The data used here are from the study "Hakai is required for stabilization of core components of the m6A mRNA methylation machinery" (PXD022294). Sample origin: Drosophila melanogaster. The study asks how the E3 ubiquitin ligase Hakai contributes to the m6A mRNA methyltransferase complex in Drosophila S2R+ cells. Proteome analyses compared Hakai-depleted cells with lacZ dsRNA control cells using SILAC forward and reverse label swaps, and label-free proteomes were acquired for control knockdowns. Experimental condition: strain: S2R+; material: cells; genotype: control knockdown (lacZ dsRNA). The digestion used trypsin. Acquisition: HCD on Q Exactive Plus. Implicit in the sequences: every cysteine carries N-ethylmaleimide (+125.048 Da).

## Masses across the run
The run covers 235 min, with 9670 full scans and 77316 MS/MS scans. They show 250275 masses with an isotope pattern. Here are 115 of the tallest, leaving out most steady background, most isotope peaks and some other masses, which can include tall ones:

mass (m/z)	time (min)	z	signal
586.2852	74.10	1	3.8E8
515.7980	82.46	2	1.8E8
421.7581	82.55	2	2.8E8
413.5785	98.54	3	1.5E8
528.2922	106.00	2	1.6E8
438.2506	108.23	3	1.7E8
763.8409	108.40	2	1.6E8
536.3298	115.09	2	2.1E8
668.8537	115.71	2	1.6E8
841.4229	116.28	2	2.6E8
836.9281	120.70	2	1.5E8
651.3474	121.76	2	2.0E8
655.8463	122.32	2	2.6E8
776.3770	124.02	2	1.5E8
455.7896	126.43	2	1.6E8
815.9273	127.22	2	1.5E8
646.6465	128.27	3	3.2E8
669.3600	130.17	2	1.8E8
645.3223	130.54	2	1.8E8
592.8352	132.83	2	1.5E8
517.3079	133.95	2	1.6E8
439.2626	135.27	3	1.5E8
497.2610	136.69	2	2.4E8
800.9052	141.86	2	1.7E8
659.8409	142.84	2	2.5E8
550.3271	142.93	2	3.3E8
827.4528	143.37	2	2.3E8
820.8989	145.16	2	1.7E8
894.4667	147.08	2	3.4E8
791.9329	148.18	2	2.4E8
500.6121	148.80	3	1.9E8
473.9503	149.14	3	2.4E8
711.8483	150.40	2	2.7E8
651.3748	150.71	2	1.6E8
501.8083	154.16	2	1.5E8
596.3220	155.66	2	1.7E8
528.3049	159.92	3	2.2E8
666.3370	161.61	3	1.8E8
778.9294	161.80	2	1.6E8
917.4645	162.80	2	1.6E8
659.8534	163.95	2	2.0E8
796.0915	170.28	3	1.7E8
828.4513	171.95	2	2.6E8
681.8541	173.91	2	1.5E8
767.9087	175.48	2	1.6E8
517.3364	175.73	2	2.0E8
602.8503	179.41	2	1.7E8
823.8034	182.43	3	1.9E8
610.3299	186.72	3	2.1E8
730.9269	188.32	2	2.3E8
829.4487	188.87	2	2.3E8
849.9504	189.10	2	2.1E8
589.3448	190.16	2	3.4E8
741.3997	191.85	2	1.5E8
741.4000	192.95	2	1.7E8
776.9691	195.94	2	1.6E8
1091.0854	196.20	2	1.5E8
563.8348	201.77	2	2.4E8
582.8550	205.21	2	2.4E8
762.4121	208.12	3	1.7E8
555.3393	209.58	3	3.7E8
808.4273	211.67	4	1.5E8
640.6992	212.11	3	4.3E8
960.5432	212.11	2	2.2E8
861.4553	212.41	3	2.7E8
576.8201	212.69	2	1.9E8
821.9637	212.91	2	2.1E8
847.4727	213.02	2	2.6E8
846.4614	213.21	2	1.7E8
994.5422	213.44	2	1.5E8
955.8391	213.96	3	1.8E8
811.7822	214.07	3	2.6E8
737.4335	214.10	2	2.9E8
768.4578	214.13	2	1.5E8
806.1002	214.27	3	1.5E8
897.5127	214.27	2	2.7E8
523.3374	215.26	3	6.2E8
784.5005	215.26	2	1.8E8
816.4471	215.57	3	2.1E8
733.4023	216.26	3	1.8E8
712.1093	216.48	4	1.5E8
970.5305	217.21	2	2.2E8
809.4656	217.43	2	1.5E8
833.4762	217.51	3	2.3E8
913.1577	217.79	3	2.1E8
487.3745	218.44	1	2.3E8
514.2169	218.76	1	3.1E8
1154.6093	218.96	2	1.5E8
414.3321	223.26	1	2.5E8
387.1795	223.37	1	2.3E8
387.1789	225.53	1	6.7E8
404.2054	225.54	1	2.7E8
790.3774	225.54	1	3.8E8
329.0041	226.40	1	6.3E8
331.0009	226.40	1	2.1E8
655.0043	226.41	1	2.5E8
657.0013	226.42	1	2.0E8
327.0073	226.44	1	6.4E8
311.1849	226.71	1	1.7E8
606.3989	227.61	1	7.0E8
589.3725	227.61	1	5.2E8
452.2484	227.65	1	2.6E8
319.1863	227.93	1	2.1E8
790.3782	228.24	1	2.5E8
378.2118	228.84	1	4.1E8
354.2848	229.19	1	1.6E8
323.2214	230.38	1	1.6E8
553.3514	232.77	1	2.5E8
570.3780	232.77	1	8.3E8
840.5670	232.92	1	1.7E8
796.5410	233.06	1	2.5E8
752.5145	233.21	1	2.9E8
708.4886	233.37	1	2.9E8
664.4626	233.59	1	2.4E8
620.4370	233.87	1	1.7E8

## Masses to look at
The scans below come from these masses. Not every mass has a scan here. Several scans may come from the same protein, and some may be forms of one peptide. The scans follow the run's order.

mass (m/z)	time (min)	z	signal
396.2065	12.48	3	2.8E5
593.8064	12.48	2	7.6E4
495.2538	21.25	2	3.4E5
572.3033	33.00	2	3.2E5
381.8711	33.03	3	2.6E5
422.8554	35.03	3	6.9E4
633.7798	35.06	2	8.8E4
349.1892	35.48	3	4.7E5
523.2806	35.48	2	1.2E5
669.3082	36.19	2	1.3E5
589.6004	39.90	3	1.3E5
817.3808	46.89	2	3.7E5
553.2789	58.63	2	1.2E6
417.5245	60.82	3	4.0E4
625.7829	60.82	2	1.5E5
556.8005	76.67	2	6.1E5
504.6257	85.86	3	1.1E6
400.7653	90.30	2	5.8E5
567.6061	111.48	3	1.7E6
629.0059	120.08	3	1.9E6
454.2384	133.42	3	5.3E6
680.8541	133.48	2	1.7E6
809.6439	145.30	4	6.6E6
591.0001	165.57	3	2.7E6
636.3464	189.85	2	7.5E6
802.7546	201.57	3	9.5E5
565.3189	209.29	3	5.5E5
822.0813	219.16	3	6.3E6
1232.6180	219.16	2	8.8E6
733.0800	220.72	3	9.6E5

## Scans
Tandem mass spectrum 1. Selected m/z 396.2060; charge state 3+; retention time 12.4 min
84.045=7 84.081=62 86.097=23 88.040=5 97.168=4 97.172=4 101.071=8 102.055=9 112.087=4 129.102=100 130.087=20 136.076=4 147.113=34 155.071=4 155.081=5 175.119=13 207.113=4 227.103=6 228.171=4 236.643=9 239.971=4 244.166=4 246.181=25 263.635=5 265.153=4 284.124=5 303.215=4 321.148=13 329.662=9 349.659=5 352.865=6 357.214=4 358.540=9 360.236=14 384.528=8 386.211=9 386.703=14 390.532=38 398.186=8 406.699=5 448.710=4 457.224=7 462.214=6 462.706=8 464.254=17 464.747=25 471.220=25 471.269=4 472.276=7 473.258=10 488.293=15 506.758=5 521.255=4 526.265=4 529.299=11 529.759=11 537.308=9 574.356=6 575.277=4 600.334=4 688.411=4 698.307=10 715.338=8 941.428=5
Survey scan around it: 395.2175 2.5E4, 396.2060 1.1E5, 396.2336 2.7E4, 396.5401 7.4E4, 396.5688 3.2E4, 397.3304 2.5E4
Rank 1: KREEDGPEVK - 99%
Protein: Guanine nucleotide-releasing factor 2 (C3G, O77086)
Explained peaks: 147.113: y1 +K | 246.181: y2 +V | 472.276: y4 +PE | 236.643: y4++ | 529.299: y5 +G | 265.153: y5++ | 529.759: y9++ | 329.662: b5++ | 715.338: b6 +G | 406.699: b7++ +P | 941.428: b8 +E | 471.220: b8++ | 129.102: y1-H2O | 130.087: y1-NH3 | 228.171: y2-H2O | 357.214: y3-H2O | 526.265: b4-NH3 | 263.635: b4-NH3++ | 321.148: b5-NH3++ | 698.307: b6-NH3 | 349.659: b6-NH3++ | 398.186: b7-NH3++ | 462.214: b8-H2O++ | 462.706: b8-NH3++ | 390.532: parent-NH3+++ | 284.124: internal GPE | 84.045: immonium E-H2O | 84.081: immonium K-NH3 | 88.040: immonium D | 102.055: immonium E | 112.087: immonium R-NH3

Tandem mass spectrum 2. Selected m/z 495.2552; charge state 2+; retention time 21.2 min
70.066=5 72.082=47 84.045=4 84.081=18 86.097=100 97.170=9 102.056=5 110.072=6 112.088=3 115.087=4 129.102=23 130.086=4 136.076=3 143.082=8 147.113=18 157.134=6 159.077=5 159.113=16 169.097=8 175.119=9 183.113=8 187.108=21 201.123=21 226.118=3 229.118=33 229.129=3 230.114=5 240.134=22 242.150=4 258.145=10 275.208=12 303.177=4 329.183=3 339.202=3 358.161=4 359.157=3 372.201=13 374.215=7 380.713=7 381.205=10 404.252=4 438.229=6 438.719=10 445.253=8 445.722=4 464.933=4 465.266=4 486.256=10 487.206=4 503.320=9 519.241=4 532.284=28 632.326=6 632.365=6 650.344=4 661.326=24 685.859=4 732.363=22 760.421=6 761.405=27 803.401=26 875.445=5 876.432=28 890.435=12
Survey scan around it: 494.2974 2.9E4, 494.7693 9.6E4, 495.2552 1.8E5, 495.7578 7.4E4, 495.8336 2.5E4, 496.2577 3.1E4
Rank 1: VSAAESAAQR - 99%
Protein: Guanine nucleotide-releasing factor 2 (C3G, O77086)
Explained peaks: 175.119: y1 +R | 303.177: y2 +Q | 374.215: y3 +A | 445.253: y4 +A | 532.284: y5 +S | 661.326: y6 +E | 732.363: y7 +A | 803.401: y8 +A | 890.435: y9 +S | 445.722: y9++ | 187.108: b2 +VS | 258.145: b3 +A | 329.183: b4 +A | 169.097: b2-H2O | 240.134: b3-H2O | 159.113: a2 | 230.114: internal SAA | 359.157: internal SAAE | 72.082: immonium V | 84.045: immonium E-H2O | 102.056: immonium E | 112.088: immonium R-NH3
Probable second peptide in the scan: IDKLENEK, 2+, precursor 494.77. Ions: 147.113: y1 | 229.118: b2 | 519.241: y4 | 632.326: y5 | 760.421: y6 | 875.445: y7

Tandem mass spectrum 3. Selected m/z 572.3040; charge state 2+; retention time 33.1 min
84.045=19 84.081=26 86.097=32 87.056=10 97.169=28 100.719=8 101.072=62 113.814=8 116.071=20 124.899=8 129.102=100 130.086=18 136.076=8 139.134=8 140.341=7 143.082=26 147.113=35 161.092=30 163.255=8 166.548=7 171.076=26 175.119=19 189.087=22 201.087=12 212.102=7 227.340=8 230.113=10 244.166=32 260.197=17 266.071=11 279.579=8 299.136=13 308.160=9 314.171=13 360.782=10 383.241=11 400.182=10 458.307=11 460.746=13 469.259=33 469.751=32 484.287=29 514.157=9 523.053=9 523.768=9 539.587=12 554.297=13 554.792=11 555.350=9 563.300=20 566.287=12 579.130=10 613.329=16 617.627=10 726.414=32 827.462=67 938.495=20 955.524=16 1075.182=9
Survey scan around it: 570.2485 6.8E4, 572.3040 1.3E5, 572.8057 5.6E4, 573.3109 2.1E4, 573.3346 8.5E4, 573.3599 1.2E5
Rank 1: STQTLETHVK - 99%
Protein: Guanine nucleotide-releasing factor 2 (C3G, O77086)
Explained peaks: 147.113: y1 +K | 383.241: y3 +HV | 484.287: y4 +T | 613.329: y5 +E | 726.414: y6 +L | 827.462: y7 +T | 955.524: y8 +Q | 189.087: b2 +ST | 129.102: y1-H2O | 130.086: y1-NH3 | 938.495: y8-NH3 | 469.259: y8-H2O++ | 469.751: y8-NH3++ | 171.076: b2-H2O | 299.136: b3-H2O | 400.182: b4-H2O | 161.092: a2 | 563.300: parent-H2O++ | 212.102: internal TQ-H2O | 230.113: internal TQ | 84.045: immonium E-H2O | 84.081: immonium K-NH3 | 86.097: immonium L/I | 101.072: immonium Q

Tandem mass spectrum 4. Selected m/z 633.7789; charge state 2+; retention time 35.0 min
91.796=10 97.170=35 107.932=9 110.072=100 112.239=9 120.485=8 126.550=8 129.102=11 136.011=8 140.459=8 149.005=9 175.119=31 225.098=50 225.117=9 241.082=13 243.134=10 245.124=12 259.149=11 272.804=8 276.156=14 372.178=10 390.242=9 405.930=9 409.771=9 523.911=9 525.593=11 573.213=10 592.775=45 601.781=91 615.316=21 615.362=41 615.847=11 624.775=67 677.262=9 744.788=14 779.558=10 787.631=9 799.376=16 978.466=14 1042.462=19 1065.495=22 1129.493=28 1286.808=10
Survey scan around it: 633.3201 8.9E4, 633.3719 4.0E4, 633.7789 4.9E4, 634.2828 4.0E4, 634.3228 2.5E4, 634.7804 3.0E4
Rank 1: HSNESGFVSM(ox)R - 90%
Protein: Guanine nucleotide-releasing factor 2 (C3G, O77086)
Explained peaks: 175.119: y1 +R | 799.376: y7 | 1042.462: y9 +NE | 1129.493: y10 +S | 225.098: b2 +HS | 978.466: y9-CH4SO | 1065.495: y10-CH4SO | 601.781: parent-CH4SO++ | 624.775: parent-H2O++ | 110.072: immonium H

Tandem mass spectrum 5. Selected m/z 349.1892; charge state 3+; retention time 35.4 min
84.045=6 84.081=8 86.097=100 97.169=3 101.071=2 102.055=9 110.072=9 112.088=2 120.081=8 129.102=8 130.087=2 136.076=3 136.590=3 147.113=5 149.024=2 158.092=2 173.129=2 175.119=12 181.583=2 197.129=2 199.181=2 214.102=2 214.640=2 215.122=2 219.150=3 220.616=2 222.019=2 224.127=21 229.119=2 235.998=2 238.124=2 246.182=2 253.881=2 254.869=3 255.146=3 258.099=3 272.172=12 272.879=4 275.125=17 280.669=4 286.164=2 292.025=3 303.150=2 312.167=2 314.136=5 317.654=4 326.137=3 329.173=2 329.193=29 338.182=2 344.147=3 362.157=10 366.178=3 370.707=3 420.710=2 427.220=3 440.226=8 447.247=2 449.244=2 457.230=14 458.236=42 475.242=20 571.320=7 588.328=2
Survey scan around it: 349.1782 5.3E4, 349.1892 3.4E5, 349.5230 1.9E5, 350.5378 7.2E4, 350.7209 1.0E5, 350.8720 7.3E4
Rank 1: HHSLIEGPR - 99%
Protein: Guanine nucleotide-releasing factor 2 (C3G, O77086)
Explained peaks: 175.119: y1 +R | 272.172: y2 +P | 136.590: y2++ | 329.193: y3 +G | 458.236: y4 +E | 571.320: y5 +I | 286.164: y5++ | 275.125: b2 +HH | 362.157: b3 +S | 181.583: b3++ | 475.242: b4 +L | 238.124: b4++ | 588.328: b5 +I | 158.092: y1-NH3 | 255.146: y2-NH3 | 312.167: y3-NH3 | 440.226: y4-H2O | 220.616: y4-H2O++ | 344.147: b3-H2O | 457.230: b4-H2O | 229.119: b4-H2O++ | 427.220: b8-H2O++ | 447.247: a4 | 338.182: internal HSL | 84.045: immonium E-H2O | 86.097: immonium L/I | 102.055: immonium E | 110.072: immonium H | 112.088: immonium R-NH3

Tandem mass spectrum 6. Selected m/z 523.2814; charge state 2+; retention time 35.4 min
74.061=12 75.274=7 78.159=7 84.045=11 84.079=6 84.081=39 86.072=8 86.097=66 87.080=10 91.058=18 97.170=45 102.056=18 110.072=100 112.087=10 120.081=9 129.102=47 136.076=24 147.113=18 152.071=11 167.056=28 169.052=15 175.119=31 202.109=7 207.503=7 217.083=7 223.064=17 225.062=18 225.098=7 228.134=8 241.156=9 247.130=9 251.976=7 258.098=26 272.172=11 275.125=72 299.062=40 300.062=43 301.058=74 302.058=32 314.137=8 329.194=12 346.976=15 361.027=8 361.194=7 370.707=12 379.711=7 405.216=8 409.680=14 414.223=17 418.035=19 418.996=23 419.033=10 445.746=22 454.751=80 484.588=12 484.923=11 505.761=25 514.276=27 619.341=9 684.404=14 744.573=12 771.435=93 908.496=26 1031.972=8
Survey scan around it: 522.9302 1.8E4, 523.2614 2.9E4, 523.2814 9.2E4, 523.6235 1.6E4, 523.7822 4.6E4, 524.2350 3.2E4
Same neutral mass as scan 5, in a different charge state and at about the same time. Recurring here: scan 5's b2, y1, y2 and y3.
Rank 1: HHSLIEGPR - 99%
Protein: Guanine nucleotide-releasing factor 2 (C3G, O77086)
Explained peaks: 175.119: y1 +R | 272.172: y2 +P | 329.194: y3 +G | 684.404: y6 +LIE | 771.435: y7 +S | 908.496: y8 +H | 454.751: y8++ | 275.125: b2 +HH | 445.746: y8-H2O++ | 247.130: a2 | 514.276: parent-H2O++ | 84.045: immonium E-H2O | 86.097: immonium L/I | 102.056: immonium E | 110.072: immonium H | 112.087: immonium R-NH3

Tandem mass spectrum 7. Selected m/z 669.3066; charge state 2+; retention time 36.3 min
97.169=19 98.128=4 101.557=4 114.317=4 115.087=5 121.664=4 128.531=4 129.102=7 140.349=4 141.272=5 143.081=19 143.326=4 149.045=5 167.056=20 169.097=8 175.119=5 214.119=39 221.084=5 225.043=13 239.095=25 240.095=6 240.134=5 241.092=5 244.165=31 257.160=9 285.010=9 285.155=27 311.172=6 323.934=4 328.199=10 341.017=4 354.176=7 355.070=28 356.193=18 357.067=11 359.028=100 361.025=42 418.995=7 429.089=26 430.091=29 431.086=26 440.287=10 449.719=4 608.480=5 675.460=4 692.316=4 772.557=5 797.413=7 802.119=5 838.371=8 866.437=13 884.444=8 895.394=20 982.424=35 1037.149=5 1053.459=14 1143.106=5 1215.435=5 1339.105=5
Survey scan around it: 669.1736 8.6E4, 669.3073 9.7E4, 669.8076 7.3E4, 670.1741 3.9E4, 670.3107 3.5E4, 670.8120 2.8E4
Rank 1: ANVACTLHCR - 90%
Protein: HDC02531 (HDC02531, Q6IHI5)
Explained peaks: 175.119: y1 +R | 982.424: y6 | 1053.459: y7 +A | 285.155: b3 +ANV | 356.193: b4 +A | 257.160: a3 | 328.199: a4

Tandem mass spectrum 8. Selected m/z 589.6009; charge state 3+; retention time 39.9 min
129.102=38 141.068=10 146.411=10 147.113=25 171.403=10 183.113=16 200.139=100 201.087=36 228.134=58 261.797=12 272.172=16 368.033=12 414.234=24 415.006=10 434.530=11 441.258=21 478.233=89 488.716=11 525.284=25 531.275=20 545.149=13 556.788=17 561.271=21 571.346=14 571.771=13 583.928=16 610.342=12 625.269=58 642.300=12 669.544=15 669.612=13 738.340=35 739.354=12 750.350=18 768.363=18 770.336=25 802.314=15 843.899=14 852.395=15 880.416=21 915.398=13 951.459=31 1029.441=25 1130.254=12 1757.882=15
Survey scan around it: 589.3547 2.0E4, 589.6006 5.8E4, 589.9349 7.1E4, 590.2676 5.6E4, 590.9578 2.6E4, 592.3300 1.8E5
Rank 1: NISHSQTM(ox)NIMPM(diox)SK - 20%; NISHSQTM(ox)NIM(diox)PMSK - 20%; something unlisted - 60%
The peaks do not settle the modification site.
Protein: Guanine nucleotide-releasing factor 2 (C3G, O77086), if the peptide is right
Explained peaks for the first candidate: 147.113: y1 +K | 625.269: y5 | 852.395: y7 +NI | 770.336: y13++ | 228.134: b2 +NI | 768.363: b7 | 915.398: b8 +M(ox) | 1029.441: b9 +N | 571.771: b10++ +I | 129.102: y1-H2O | 750.350: b7-H2O | 200.139: a2 | 583.928: parent-NH3+++

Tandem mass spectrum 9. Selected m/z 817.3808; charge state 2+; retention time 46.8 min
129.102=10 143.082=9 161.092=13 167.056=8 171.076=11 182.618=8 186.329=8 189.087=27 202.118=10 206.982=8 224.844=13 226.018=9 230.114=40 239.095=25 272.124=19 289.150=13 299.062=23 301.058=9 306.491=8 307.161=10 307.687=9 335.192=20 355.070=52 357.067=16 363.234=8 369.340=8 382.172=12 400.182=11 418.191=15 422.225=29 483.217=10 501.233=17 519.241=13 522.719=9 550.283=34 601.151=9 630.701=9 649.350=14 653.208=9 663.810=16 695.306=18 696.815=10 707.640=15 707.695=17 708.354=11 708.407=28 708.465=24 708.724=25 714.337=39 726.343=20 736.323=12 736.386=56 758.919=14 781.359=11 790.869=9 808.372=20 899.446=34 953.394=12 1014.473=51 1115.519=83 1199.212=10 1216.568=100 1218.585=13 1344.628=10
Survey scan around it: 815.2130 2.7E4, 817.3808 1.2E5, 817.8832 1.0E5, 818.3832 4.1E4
Rank 1: TSTQTTDYSVQSSTK - 99%
Protein: Guanine nucleotide-releasing factor 2 (C3G, O77086)
Explained peaks: 335.192: y3 +STK | 422.225: y4 +S | 550.283: y5 +Q | 649.350: y6 +V | 736.386: y7 +S | 899.446: y8 +Y | 1014.473: y9 +D | 1115.519: y10 +T | 1216.568: y11 +T | 1344.628: y12 +Q | 189.087: b2 +TS | 418.191: b4 +TQ | 519.241: b5 +T | 129.102: y1-H2O | 663.810: y12-H2O++ | 714.337: y13-H2O++ | 171.076: b2-H2O | 272.124: b3-H2O | 400.182: b4-H2O | 501.233: b5-H2O | 161.092: a2 | 808.372: parent-H2O++ | 202.118: internal TQ-CO | 230.114: internal TQ

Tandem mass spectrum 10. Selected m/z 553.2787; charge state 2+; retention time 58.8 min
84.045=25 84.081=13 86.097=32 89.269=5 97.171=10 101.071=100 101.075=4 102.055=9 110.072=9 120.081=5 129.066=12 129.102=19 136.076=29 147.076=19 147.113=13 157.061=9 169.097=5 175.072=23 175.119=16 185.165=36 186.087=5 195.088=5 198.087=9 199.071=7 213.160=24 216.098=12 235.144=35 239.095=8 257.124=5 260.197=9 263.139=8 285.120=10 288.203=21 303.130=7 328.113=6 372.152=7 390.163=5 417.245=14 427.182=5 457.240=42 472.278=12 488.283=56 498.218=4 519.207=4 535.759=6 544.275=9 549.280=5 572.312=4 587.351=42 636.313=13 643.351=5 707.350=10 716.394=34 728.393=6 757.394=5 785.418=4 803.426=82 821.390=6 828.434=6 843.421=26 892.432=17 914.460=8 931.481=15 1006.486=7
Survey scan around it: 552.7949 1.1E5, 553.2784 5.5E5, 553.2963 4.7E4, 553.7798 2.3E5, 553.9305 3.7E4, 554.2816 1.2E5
Rank 1: SSQSEVAELR - 99%
Protein: Guanine nucleotide-releasing factor 2 (C3G, O77086)
Explained peaks: 175.119: y1 +R | 288.203: y2 +L | 417.245: y3 +E | 488.283: y4 +A | 587.351: y5 +V | 716.394: y6 +E | 803.426: y7 +S | 931.481: y8 +Q | 175.072: b2 +SS | 303.130: b3 +Q | 390.163: b4 +S | 519.207: b5 +E | 785.418: y7-H2O | 914.460: y8-NH3 | 457.240: y8-H2O++ | 157.061: b2-H2O | 285.120: b3-H2O | 372.152: b4-H2O | 147.076: a2 | 544.275: parent-H2O++ | 198.087: internal SQ-H2O | 216.098: internal SQ | 84.045: immonium E-H2O | 86.097: immonium L/I | 101.071: immonium Q | 102.055: immonium E
Probable second peptide in the scan: VYDQQPDLK, 2+, precursor 553.28. Ions: 147.113: y1 | 260.197: y2 | 263.139: b2 | 472.278: y4 | 728.393: y6 | 843.421: y7 | 1006.486: y8

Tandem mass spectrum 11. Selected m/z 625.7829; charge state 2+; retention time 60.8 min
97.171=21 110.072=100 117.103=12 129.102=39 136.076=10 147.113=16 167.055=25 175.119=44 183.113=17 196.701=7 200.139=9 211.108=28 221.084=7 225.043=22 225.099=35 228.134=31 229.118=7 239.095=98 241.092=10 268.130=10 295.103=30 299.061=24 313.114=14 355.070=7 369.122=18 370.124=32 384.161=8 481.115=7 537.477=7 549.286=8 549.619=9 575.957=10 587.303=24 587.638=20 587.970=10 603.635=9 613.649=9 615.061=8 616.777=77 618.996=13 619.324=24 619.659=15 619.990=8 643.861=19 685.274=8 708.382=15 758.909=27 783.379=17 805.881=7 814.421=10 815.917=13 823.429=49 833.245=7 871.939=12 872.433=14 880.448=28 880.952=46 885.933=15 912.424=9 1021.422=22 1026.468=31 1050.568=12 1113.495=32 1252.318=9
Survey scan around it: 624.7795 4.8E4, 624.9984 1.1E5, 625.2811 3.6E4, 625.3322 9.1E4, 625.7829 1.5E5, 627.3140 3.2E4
Compared with scan 4, this peptide measures about 15.99 Da lighter. The peaks in common include that scan's b2 and y1. Shifted by that mass: that scan's y7 to 783.379, y9 to 1026.468, y10 to 1113.495.
Rank 1: HSNESGFVSMR - 99%
Protein: Guanine nucleotide-releasing factor 2 (C3G, O77086)
Explained peaks: 175.119: y1 +R | 783.379: y7 | 912.424: y8 +E | 1026.468: y9 +N | 1113.495: y10 +S | 225.099: b2 +HS | 616.777: parent-H2O++ | 110.072: immonium H

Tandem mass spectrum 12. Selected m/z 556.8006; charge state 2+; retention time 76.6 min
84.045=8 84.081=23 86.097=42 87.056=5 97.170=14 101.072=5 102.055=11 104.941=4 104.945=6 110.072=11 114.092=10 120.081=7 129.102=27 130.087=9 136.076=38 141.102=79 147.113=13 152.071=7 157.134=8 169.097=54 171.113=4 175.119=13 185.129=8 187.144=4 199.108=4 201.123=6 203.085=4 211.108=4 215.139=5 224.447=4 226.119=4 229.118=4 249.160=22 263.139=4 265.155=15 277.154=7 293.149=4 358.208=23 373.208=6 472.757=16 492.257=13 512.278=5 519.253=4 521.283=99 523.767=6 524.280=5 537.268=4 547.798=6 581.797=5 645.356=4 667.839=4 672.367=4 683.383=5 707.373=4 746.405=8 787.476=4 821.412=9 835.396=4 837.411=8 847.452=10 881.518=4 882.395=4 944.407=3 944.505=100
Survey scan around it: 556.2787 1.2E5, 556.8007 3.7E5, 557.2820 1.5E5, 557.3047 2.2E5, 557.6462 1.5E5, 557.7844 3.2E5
Rank 1: APPTTEEVLR - 99%
Protein: Guanine nucleotide-releasing factor 2 (C3G, O77086)
Explained peaks: 175.119: y1 +R | 645.356: y5 | 746.405: y6 +T | 847.452: y7 +T | 944.505: y8 +P | 472.757: y8++ | 521.283: y9++ +P | 169.097: b2 +AP | 512.278: y9-H2O++ | 141.102: a2 | 547.798: parent-H2O++ | 171.113: internal PT-CO | 199.108: internal PT | 201.123: internal EV-CO | 211.108: internal EV-H2O | 229.118: internal EV | 84.045: immonium E-H2O | 86.097: immonium L/I | 102.055: immonium E

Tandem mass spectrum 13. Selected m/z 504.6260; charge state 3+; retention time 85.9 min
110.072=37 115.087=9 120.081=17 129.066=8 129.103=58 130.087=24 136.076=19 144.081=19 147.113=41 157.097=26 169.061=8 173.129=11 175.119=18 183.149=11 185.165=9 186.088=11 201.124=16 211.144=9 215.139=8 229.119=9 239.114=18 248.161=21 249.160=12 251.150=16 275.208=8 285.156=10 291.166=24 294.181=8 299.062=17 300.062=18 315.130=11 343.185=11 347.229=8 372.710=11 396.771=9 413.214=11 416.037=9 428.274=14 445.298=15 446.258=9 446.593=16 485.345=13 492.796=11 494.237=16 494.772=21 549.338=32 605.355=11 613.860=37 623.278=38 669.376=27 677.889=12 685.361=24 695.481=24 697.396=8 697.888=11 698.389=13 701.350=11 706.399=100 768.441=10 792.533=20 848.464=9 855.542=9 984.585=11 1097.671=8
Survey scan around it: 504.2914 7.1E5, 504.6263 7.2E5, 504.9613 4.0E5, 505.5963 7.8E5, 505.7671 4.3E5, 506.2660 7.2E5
Rank 1: HLDQEPPPLPIKK - 98%
Protein: Guanine nucleotide-releasing factor 2 (C3G, O77086)
Explained peaks: 147.113: y1 +K | 275.208: y2 +K | 485.345: y4 +PI | 695.481: y6 +PL | 792.533: y7 +P | 396.771: y7++ | 445.298: y8++ +P | 251.150: b2 +HL | 494.237: b4 +DQ | 623.278: b5 +E | 129.103: y1-H2O | 130.087: y1-NH3 | 110.072: immonium H
Probable second peptide in the scan: VGQEIEVRPGVVTK, 3+, precursor 504.29. Ions: 157.097: b2 | 248.161: y2 | 285.156: b3 | 347.229: y3 | 855.542: y8 | 984.585: y9 | 1097.671: y10

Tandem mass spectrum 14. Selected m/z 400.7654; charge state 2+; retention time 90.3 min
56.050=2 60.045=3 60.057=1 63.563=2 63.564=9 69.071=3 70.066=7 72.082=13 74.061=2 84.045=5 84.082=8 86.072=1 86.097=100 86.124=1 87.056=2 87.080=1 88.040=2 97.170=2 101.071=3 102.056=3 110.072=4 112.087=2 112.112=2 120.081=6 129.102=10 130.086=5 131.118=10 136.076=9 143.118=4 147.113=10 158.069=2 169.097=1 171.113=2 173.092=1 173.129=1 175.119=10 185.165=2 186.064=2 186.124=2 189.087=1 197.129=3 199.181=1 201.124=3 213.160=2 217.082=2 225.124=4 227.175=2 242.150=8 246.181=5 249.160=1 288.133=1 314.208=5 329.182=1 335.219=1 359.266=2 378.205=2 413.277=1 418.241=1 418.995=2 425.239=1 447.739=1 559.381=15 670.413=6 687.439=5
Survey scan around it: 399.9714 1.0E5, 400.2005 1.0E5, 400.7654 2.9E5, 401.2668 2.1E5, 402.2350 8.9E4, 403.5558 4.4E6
Rank 1: LQSLLVK - 99%
Protein: Ero1-like protein (Ero1L, Q9V3A6)
Explained peaks: 147.113: y1 +K | 246.181: y2 +V | 359.266: y3 +L | 559.381: y5 +SL | 687.439: y6 +Q | 242.150: b2 +LQ | 329.182: b3 +S | 129.102: y1-H2O | 130.086: y1-NH3 | 670.413: y6-NH3 | 335.219: y6-H2O++ | 225.124: b2-NH3 | 425.239: b4-NH3 | 173.129: internal SL-CO | 185.165: internal LV-CO | 199.181: internal LL-CO | 201.124: internal SL | 213.160: internal LV | 227.175: internal LL | 314.208: internal SLL | 413.277: internal SLLV | 60.045: immonium S | 72.082: immonium V | 84.045: immonium Q-NH3 | 84.082: immonium K-NH3 | 86.097: immonium L/I | 101.071: immonium Q

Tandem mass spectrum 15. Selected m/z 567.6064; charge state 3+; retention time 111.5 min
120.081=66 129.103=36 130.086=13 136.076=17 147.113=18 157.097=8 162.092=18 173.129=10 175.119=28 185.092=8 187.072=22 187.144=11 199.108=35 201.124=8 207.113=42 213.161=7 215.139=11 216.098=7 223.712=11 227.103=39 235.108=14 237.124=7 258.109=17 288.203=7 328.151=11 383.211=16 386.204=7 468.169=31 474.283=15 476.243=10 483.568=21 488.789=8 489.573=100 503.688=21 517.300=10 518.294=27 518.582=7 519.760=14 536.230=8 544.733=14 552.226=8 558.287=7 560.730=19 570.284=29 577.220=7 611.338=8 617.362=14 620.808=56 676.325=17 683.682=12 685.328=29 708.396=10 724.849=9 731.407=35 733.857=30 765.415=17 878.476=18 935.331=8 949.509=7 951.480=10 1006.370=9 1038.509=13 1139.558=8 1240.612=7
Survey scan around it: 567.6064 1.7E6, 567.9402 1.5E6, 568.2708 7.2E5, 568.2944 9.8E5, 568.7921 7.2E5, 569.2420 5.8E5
Rank 1: FSPETTSGEGPHWLR - 99%
Protein: Ero1-like protein (Ero1L, Q9V3A6)
Explained peaks: 175.119: y1 +R | 288.203: y2 +L | 474.283: y3 +W | 611.338: y4 +H | 708.396: y5 +P | 765.415: y6 +G | 383.211: y6++ | 951.480: y8 +GE | 476.243: y8++ | 1038.509: y9 +S | 519.760: y9++ | 1139.558: y10 +T | 570.284: y10++ | 1240.612: y11 +T | 620.808: y11++ | 685.328: y12++ +E | 733.857: y13++ +P | 489.573: y13+++ | 518.582: y14+++ +S | 235.108: b2 +FS | 676.325: y12-H2O++ | 724.849: y13-H2O++ | 207.113: a2 | 328.151: internal PET | 120.081: immonium F
Probable second peptide in the scan: ADAFNVEITR, 2+, precursor 568.29. Ions: 187.072: b2 | 258.109: b3 | 518.294: y4 | 617.362: y5 | 731.407: y6 | 878.476: y7 | 949.509: y8

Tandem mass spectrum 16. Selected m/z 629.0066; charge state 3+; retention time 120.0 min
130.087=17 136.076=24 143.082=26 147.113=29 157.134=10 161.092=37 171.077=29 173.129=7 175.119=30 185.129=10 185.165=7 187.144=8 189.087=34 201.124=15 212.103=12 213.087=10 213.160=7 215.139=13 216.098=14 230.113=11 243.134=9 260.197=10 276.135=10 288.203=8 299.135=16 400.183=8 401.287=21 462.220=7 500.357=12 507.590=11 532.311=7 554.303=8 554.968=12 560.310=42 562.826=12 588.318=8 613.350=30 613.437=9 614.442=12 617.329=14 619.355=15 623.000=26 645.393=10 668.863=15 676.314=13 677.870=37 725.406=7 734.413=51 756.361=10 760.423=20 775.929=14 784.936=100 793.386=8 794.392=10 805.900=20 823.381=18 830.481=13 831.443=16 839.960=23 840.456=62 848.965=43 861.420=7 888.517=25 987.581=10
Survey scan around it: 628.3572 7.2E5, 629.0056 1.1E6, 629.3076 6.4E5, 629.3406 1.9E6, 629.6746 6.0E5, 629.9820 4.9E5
Rank 1: STQTLETHVKDISNALK - 99%
Protein: Guanine nucleotide-releasing factor 2 (C3G, O77086)
Explained peaks: 147.113: y1 +K | 260.197: y2 +L | 532.311: y5 +SNA | 645.393: y6 +I | 760.423: y7 +D | 888.517: y8 +K | 987.581: y9 +V | 562.826: y10++ +H | 613.350: y11++ +T | 677.870: y12++ +E | 734.413: y13++ +L | 784.936: y14++ +T | 848.965: y15++ +Q | 189.087: b2 +ST | 130.087: y1-NH3 | 668.863: y12-H2O++ | 725.406: y13-H2O++ | 775.929: y14-H2O++ | 839.960: y15-H2O++ | 840.456: y15-NH3++ | 171.077: b2-H2O | 299.135: b3-H2O | 400.183: b4-H2O | 161.092: a2 | 623.000: parent-H2O+++ | 157.134: internal AL-CO | 173.129: internal IS-CO | 185.129: internal AL | 187.144: internal TL-CO | 201.124: internal IS | 212.103: internal TQ-H2O | 215.139: internal TL | 230.113: internal TQ | 243.134: internal LE

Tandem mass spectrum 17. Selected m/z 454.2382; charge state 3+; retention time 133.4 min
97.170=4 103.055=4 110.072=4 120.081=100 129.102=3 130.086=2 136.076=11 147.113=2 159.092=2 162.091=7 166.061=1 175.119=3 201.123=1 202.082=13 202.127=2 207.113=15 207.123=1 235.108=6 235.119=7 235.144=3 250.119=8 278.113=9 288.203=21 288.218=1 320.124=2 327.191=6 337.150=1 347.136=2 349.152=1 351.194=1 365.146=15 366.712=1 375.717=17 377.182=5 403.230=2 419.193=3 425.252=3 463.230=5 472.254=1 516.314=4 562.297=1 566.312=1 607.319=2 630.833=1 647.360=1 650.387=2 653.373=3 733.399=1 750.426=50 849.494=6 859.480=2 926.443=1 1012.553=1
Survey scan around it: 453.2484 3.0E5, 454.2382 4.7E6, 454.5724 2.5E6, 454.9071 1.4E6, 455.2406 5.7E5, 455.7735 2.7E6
Rank 1: FSNYVPHLDLR - 99%
Protein: Ero1-like protein (Ero1L, Q9V3A6)
Explained peaks: 175.119: y1 +R | 288.203: y2 +L | 403.230: y3 +D | 516.314: y4 +L | 653.373: y5 +H | 327.191: y5++ | 750.426: y6 +P | 375.717: y6++ | 849.494: y7 +V | 425.252: y7++ | 1012.553: y8 +Y | 607.319: y10++ +SN | 235.108: b2 +FS | 349.152: b3 +N | 733.399: y6-NH3 | 366.712: y6-H2O++ | 207.113: a2 | 202.082: internal SN | 207.123: internal PH-CO | 235.119: internal PH | 250.119: internal NY-CO | 278.113: internal NY | 347.136: internal SNY-H2O | 365.146: internal SNY | 377.182: internal NYV | 463.230: internal PHLD | 110.072: immonium H | 120.081: immonium F | 136.076: immonium Y

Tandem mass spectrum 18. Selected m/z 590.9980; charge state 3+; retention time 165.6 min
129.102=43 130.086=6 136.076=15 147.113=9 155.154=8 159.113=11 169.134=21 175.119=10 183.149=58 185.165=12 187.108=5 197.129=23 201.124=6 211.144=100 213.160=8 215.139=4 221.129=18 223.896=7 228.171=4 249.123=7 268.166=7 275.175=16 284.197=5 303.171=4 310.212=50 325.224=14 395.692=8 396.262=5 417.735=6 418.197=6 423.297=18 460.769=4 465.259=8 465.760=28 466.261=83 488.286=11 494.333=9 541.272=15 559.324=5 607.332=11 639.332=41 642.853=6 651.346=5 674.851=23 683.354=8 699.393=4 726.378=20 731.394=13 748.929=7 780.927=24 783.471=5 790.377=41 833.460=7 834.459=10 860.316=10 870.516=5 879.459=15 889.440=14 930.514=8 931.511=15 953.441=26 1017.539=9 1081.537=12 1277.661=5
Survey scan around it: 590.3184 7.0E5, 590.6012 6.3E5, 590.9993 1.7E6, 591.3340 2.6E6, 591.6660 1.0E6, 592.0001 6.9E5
Rank 1: no peptide assigned

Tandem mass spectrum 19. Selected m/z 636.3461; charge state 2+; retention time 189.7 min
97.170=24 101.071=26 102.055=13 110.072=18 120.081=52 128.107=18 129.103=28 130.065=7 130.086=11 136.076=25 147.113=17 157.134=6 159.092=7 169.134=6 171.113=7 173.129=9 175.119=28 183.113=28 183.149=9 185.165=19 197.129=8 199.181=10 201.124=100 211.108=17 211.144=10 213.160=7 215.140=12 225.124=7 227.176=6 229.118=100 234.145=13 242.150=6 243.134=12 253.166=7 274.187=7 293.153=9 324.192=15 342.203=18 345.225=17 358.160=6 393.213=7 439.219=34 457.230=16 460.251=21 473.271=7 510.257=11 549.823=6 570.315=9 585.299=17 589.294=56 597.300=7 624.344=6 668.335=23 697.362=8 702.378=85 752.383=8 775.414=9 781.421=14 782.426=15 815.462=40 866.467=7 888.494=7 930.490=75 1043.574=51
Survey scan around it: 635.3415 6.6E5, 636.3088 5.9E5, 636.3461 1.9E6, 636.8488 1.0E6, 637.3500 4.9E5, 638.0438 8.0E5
Rank 1: EVIDLLEDAVR - 99%
Protein: Guanine nucleotide-releasing factor 2 (C3G, O77086)
Explained peaks: 175.119: y1 +R | 274.187: y2 +V | 345.225: y3 +A | 460.251: y4 +D | 589.294: y5 +E | 702.378: y6 +L | 815.462: y7 +L | 930.490: y8 +D | 1043.574: y9 +I | 229.118: b2 +EV | 342.203: b3 +I | 457.230: b4 +D | 570.315: b5 +L | 211.108: b2-H2O | 324.192: b3-H2O | 439.219: b4-H2O | 102.055: a1 | 201.124: a2 | 171.113: internal AV | 185.165: internal VI-CO | 199.181: internal LL-CO | 213.160: internal VI | 215.140: internal LE-CO | 225.124: internal LE-H2O | 227.176: internal LL | 243.134: internal LE | 358.160: internal LED

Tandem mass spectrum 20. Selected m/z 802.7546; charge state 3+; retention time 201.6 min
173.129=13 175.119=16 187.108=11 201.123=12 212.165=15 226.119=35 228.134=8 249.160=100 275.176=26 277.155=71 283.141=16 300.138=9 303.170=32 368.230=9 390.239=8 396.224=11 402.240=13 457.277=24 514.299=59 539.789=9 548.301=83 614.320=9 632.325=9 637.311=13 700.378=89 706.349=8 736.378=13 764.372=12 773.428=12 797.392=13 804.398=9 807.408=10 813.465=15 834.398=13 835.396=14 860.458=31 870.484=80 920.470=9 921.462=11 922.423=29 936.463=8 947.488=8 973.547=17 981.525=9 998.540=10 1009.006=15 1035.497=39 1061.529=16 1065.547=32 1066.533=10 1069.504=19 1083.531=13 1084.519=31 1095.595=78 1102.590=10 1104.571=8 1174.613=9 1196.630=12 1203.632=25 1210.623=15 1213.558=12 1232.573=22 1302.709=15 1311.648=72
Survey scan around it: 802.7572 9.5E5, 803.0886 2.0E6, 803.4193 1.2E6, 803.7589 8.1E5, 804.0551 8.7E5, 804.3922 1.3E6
Rank 1: YLLSESKDFLDPQGIWGPNVK - 90%
Protein: Ero1-like protein (Ero1L, Q9V3A6)
Explained peaks: 457.277: y4 | 514.299: y5 +G | 700.378: y6 +W | 813.465: y7 +I | 870.484: y8 +G | 998.540: y9 +Q | 1095.595: y10 +P | 548.301: y10++ | 1210.623: y11 +D | 1009.006: y18++ | 1065.547: y19++ +L | 277.155: b2 +YL | 390.239: b3 +L | 936.463: b8 | 1083.531: b9 +F | 1196.630: b10 +L | 1311.648: b11 +D | 797.392: b14++ +PQG | 981.525: y9-NH3 | 539.789: y10-NH3++ | 249.160: a2 | 173.129: internal LS-CO | 201.123: internal LS | 226.119: internal PQ | 283.141: internal PQG | 396.224: internal PQGI

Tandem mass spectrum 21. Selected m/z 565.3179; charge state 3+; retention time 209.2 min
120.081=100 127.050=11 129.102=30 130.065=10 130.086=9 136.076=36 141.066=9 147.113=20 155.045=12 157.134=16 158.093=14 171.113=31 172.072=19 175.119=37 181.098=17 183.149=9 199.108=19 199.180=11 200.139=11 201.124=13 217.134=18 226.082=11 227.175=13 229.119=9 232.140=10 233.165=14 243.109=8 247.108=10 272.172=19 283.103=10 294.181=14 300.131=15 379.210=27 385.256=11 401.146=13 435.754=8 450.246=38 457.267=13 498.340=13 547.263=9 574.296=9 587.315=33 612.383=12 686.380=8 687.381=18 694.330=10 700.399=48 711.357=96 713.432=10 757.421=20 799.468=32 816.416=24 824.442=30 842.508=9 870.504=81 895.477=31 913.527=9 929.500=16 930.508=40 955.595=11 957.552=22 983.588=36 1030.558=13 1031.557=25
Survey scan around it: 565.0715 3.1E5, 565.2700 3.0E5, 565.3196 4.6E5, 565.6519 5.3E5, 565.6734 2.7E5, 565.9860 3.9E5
Rank 1: LSRTEIVALFNAFGR - 99%
Protein: Ero1-like protein (Ero1L, Q9V3A6)
Explained peaks: 175.119: y1 +R | 232.140: y2 +G | 379.210: y3 +F | 450.246: y4 +A | 711.357: y6 +FN | 824.442: y7 +L | 895.477: y8 +A | 201.124: b2 +LS | 587.315: b5 +RTE | 700.399: b6 +I | 799.468: b7 +V | 870.504: b8 +A | 435.754: b8++ | 983.588: b9 +L | 158.093: y1-NH3 | 547.263: y5-NH3 | 694.330: y6-NH3 | 842.508: a8 | 955.595: a9 | 171.113: internal VA | 120.081: immonium F

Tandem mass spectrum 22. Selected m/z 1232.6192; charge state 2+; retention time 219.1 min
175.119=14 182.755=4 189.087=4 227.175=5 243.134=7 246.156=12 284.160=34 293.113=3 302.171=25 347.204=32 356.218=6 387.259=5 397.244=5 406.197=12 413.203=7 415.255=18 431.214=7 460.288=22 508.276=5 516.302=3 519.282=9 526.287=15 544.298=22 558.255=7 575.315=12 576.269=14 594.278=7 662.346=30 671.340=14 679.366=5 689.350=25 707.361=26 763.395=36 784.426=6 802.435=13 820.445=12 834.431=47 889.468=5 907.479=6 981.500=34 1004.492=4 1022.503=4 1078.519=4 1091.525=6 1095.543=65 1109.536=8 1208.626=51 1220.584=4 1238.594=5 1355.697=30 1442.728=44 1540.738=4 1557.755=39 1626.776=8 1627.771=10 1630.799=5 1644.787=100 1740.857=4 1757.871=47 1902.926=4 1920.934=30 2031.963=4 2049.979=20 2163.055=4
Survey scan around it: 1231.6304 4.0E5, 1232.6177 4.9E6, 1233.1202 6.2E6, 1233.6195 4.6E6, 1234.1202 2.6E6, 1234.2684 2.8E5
Rank 1: STIIEYLSDSFLNFATSDITAR - 99%
Protein: Copia protein (GIP, P04146)
Explained peaks: 175.119: y1 +R | 246.156: y2 +A | 347.204: y3 +T | 460.288: y4 +I | 575.315: y5 +D | 662.346: y6 +S | 763.395: y7 +T | 834.431: y8 +A | 981.500: y9 +F | 1095.543: y10 +N | 1208.626: y11 +L | 1355.697: y12 +F | 1442.728: y13 +S | 1557.755: y14 +D | 1644.787: y15 +S | 1757.871: y16 +L | 1920.934: y17 +Y | 2049.979: y18 +E | 2163.055: y19 +I | 189.087: b2 +ST | 302.171: b3 +I | 415.255: b4 +I | 544.298: b5 +E | 707.361: b6 +Y | 820.445: b7 +L | 907.479: b8 +S | 1022.503: b9 +D | 1109.536: b10 +S | 1630.799: b14 | 1078.519: y10-NH3 | 1540.738: y14-NH3 | 1626.776: y15-H2O | 1627.771: y15-NH3 | 1740.857: y16-NH3 | 1902.926: y17-H2O | 2031.963: y18-H2O | 284.160: b3-H2O | 397.244: b4-H2O | 526.287: b5-H2O | 689.350: b6-H2O | 802.435: b7-H2O | 889.468: b8-H2O | 1004.492: b9-H2O | 1091.525: b10-H2O | 1238.594: b11-H2O | 387.259: a4 | 516.302: a5 | 679.366: a6 | 227.175: internal II | 243.134: internal IE | 293.113: internal EY | 356.218: internal IIE | 406.197: internal IEY | 519.282: internal IIEY

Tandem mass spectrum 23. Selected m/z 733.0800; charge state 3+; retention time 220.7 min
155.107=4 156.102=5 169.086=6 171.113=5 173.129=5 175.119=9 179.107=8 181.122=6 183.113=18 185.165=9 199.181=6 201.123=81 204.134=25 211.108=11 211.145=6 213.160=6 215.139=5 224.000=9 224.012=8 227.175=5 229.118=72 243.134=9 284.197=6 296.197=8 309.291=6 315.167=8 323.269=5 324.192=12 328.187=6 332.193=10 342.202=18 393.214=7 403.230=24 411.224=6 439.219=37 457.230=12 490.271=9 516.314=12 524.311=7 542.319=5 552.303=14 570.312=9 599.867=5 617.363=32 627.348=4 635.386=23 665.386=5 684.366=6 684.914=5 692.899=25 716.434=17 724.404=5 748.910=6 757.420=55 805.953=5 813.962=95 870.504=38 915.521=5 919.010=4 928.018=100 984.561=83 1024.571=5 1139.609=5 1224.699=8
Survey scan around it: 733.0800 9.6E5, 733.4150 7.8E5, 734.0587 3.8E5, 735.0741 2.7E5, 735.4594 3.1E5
Rank 1: EVIDLLEDAVRNLVTLAQGK selected as M+1 - 99%
Protein: Guanine nucleotide-releasing factor 2 (C3G, O77086)
Explained peaks: 204.134: y2 +GK | 332.193: y3 +Q | 403.230: y4 +A | 516.314: y5 +L | 617.363: y6 +T | 716.434: y7 +V | 599.867: y11++ | 635.386: y12++ +A | 692.899: y13++ +D | 757.420: y14++ +E | 813.962: y15++ +L | 870.504: y16++ +L | 928.018: y17++ +D | 984.561: y18++ +I | 229.118: b2 +EV | 342.202: b3 +I | 457.230: b4 +D | 570.312: b5 +L | 684.366: b12++ | 315.167: y3-NH3 | 748.910: y14-NH3++ | 919.010: y17-H2O++ | 211.108: b2-H2O | 324.192: b3-H2O | 439.219: b4-H2O | 552.303: b5-H2O | 665.386: b6-H2O | 201.123: a2 | 542.319: a5 | 171.113: internal AV | 185.165: internal VI-CO | 199.181: internal LL-CO | 213.160: internal VI | 215.139: internal TL | 227.175: internal LL | 243.134: internal LE | 328.187: internal VID

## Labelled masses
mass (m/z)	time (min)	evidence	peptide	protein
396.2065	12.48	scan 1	KREEDGPEVK	C3G
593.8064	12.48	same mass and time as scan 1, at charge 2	KREEDGPEVK	C3G
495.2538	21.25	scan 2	VSAAESAAQR	C3G
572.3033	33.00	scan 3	STQTLETHVK	C3G
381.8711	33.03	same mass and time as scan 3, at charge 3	STQTLETHVK	C3G
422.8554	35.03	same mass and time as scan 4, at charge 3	HSNESGFVSM(ox)R	C3G
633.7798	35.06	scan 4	HSNESGFVSM(ox)R	C3G
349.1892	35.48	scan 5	HHSLIEGPR	C3G
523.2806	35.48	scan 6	HHSLIEGPR	C3G
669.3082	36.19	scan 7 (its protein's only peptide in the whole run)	ANVACTLHCR	HDC02531 (Q6IHI5) (rests on one peptide)
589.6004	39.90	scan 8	NISHSQTM(ox)NIMPM(diox)SK (only a guess)	C3G, if the peptide is right
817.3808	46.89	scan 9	TSTQTTDYSVQSSTK	C3G
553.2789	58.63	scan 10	SSQSEVAELR	C3G
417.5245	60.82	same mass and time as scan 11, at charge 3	HSNESGFVSMR	C3G
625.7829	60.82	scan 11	HSNESGFVSMR	C3G
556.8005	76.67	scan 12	APPTTEEVLR	C3G
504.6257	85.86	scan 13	HLDQEPPPLPIKK	C3G
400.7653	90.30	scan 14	LQSLLVK	Ero1L
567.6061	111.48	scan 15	FSPETTSGEGPHWLR	Ero1L
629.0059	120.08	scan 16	STQTLETHVKDISNALK	C3G
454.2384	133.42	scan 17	FSNYVPHLDLR	Ero1L
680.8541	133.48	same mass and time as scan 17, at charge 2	FSNYVPHLDLR	Ero1L
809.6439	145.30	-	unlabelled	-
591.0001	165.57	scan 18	unlabelled	-
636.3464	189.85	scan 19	EVIDLLEDAVR	C3G
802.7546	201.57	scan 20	YLLSESKDFLDPQGIWGPNVK	Ero1L
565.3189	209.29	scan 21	LSRTEIVALFNAFGR	Ero1L
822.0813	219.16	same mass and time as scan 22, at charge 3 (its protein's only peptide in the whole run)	STIIEYLSDSFLNFATSDITAR	GIP (rests on one peptide)
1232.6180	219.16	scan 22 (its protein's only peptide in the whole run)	STIIEYLSDSFLNFATSDITAR	GIP (rests on one peptide)
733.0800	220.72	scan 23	EVIDLLEDAVRNLVTLAQGK selected as M+1	C3G

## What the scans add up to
- Scans 1, 2, 3, 4, 5, 6, 9, 10, 11, 12, 13, 16, 19 and 23: 12 peptides of Guanine nucleotide-releasing factor 2 (C3G, O77086). These scans cover residues 311-337, 421-440, 485-494, 713-723, 727-741, 862-871, 898-906, 922-934 and 1166-1175 of its 1571 residues. Scan 8 may belong here too.
- Scans 14, 15, 17, 20 and 21: 5 peptides of Ero1-like protein (Ero1L, Q9V3A6). These scans cover residues 74-80, 238-248, 276-296, 302-316 and 453-467 of its 483 residues.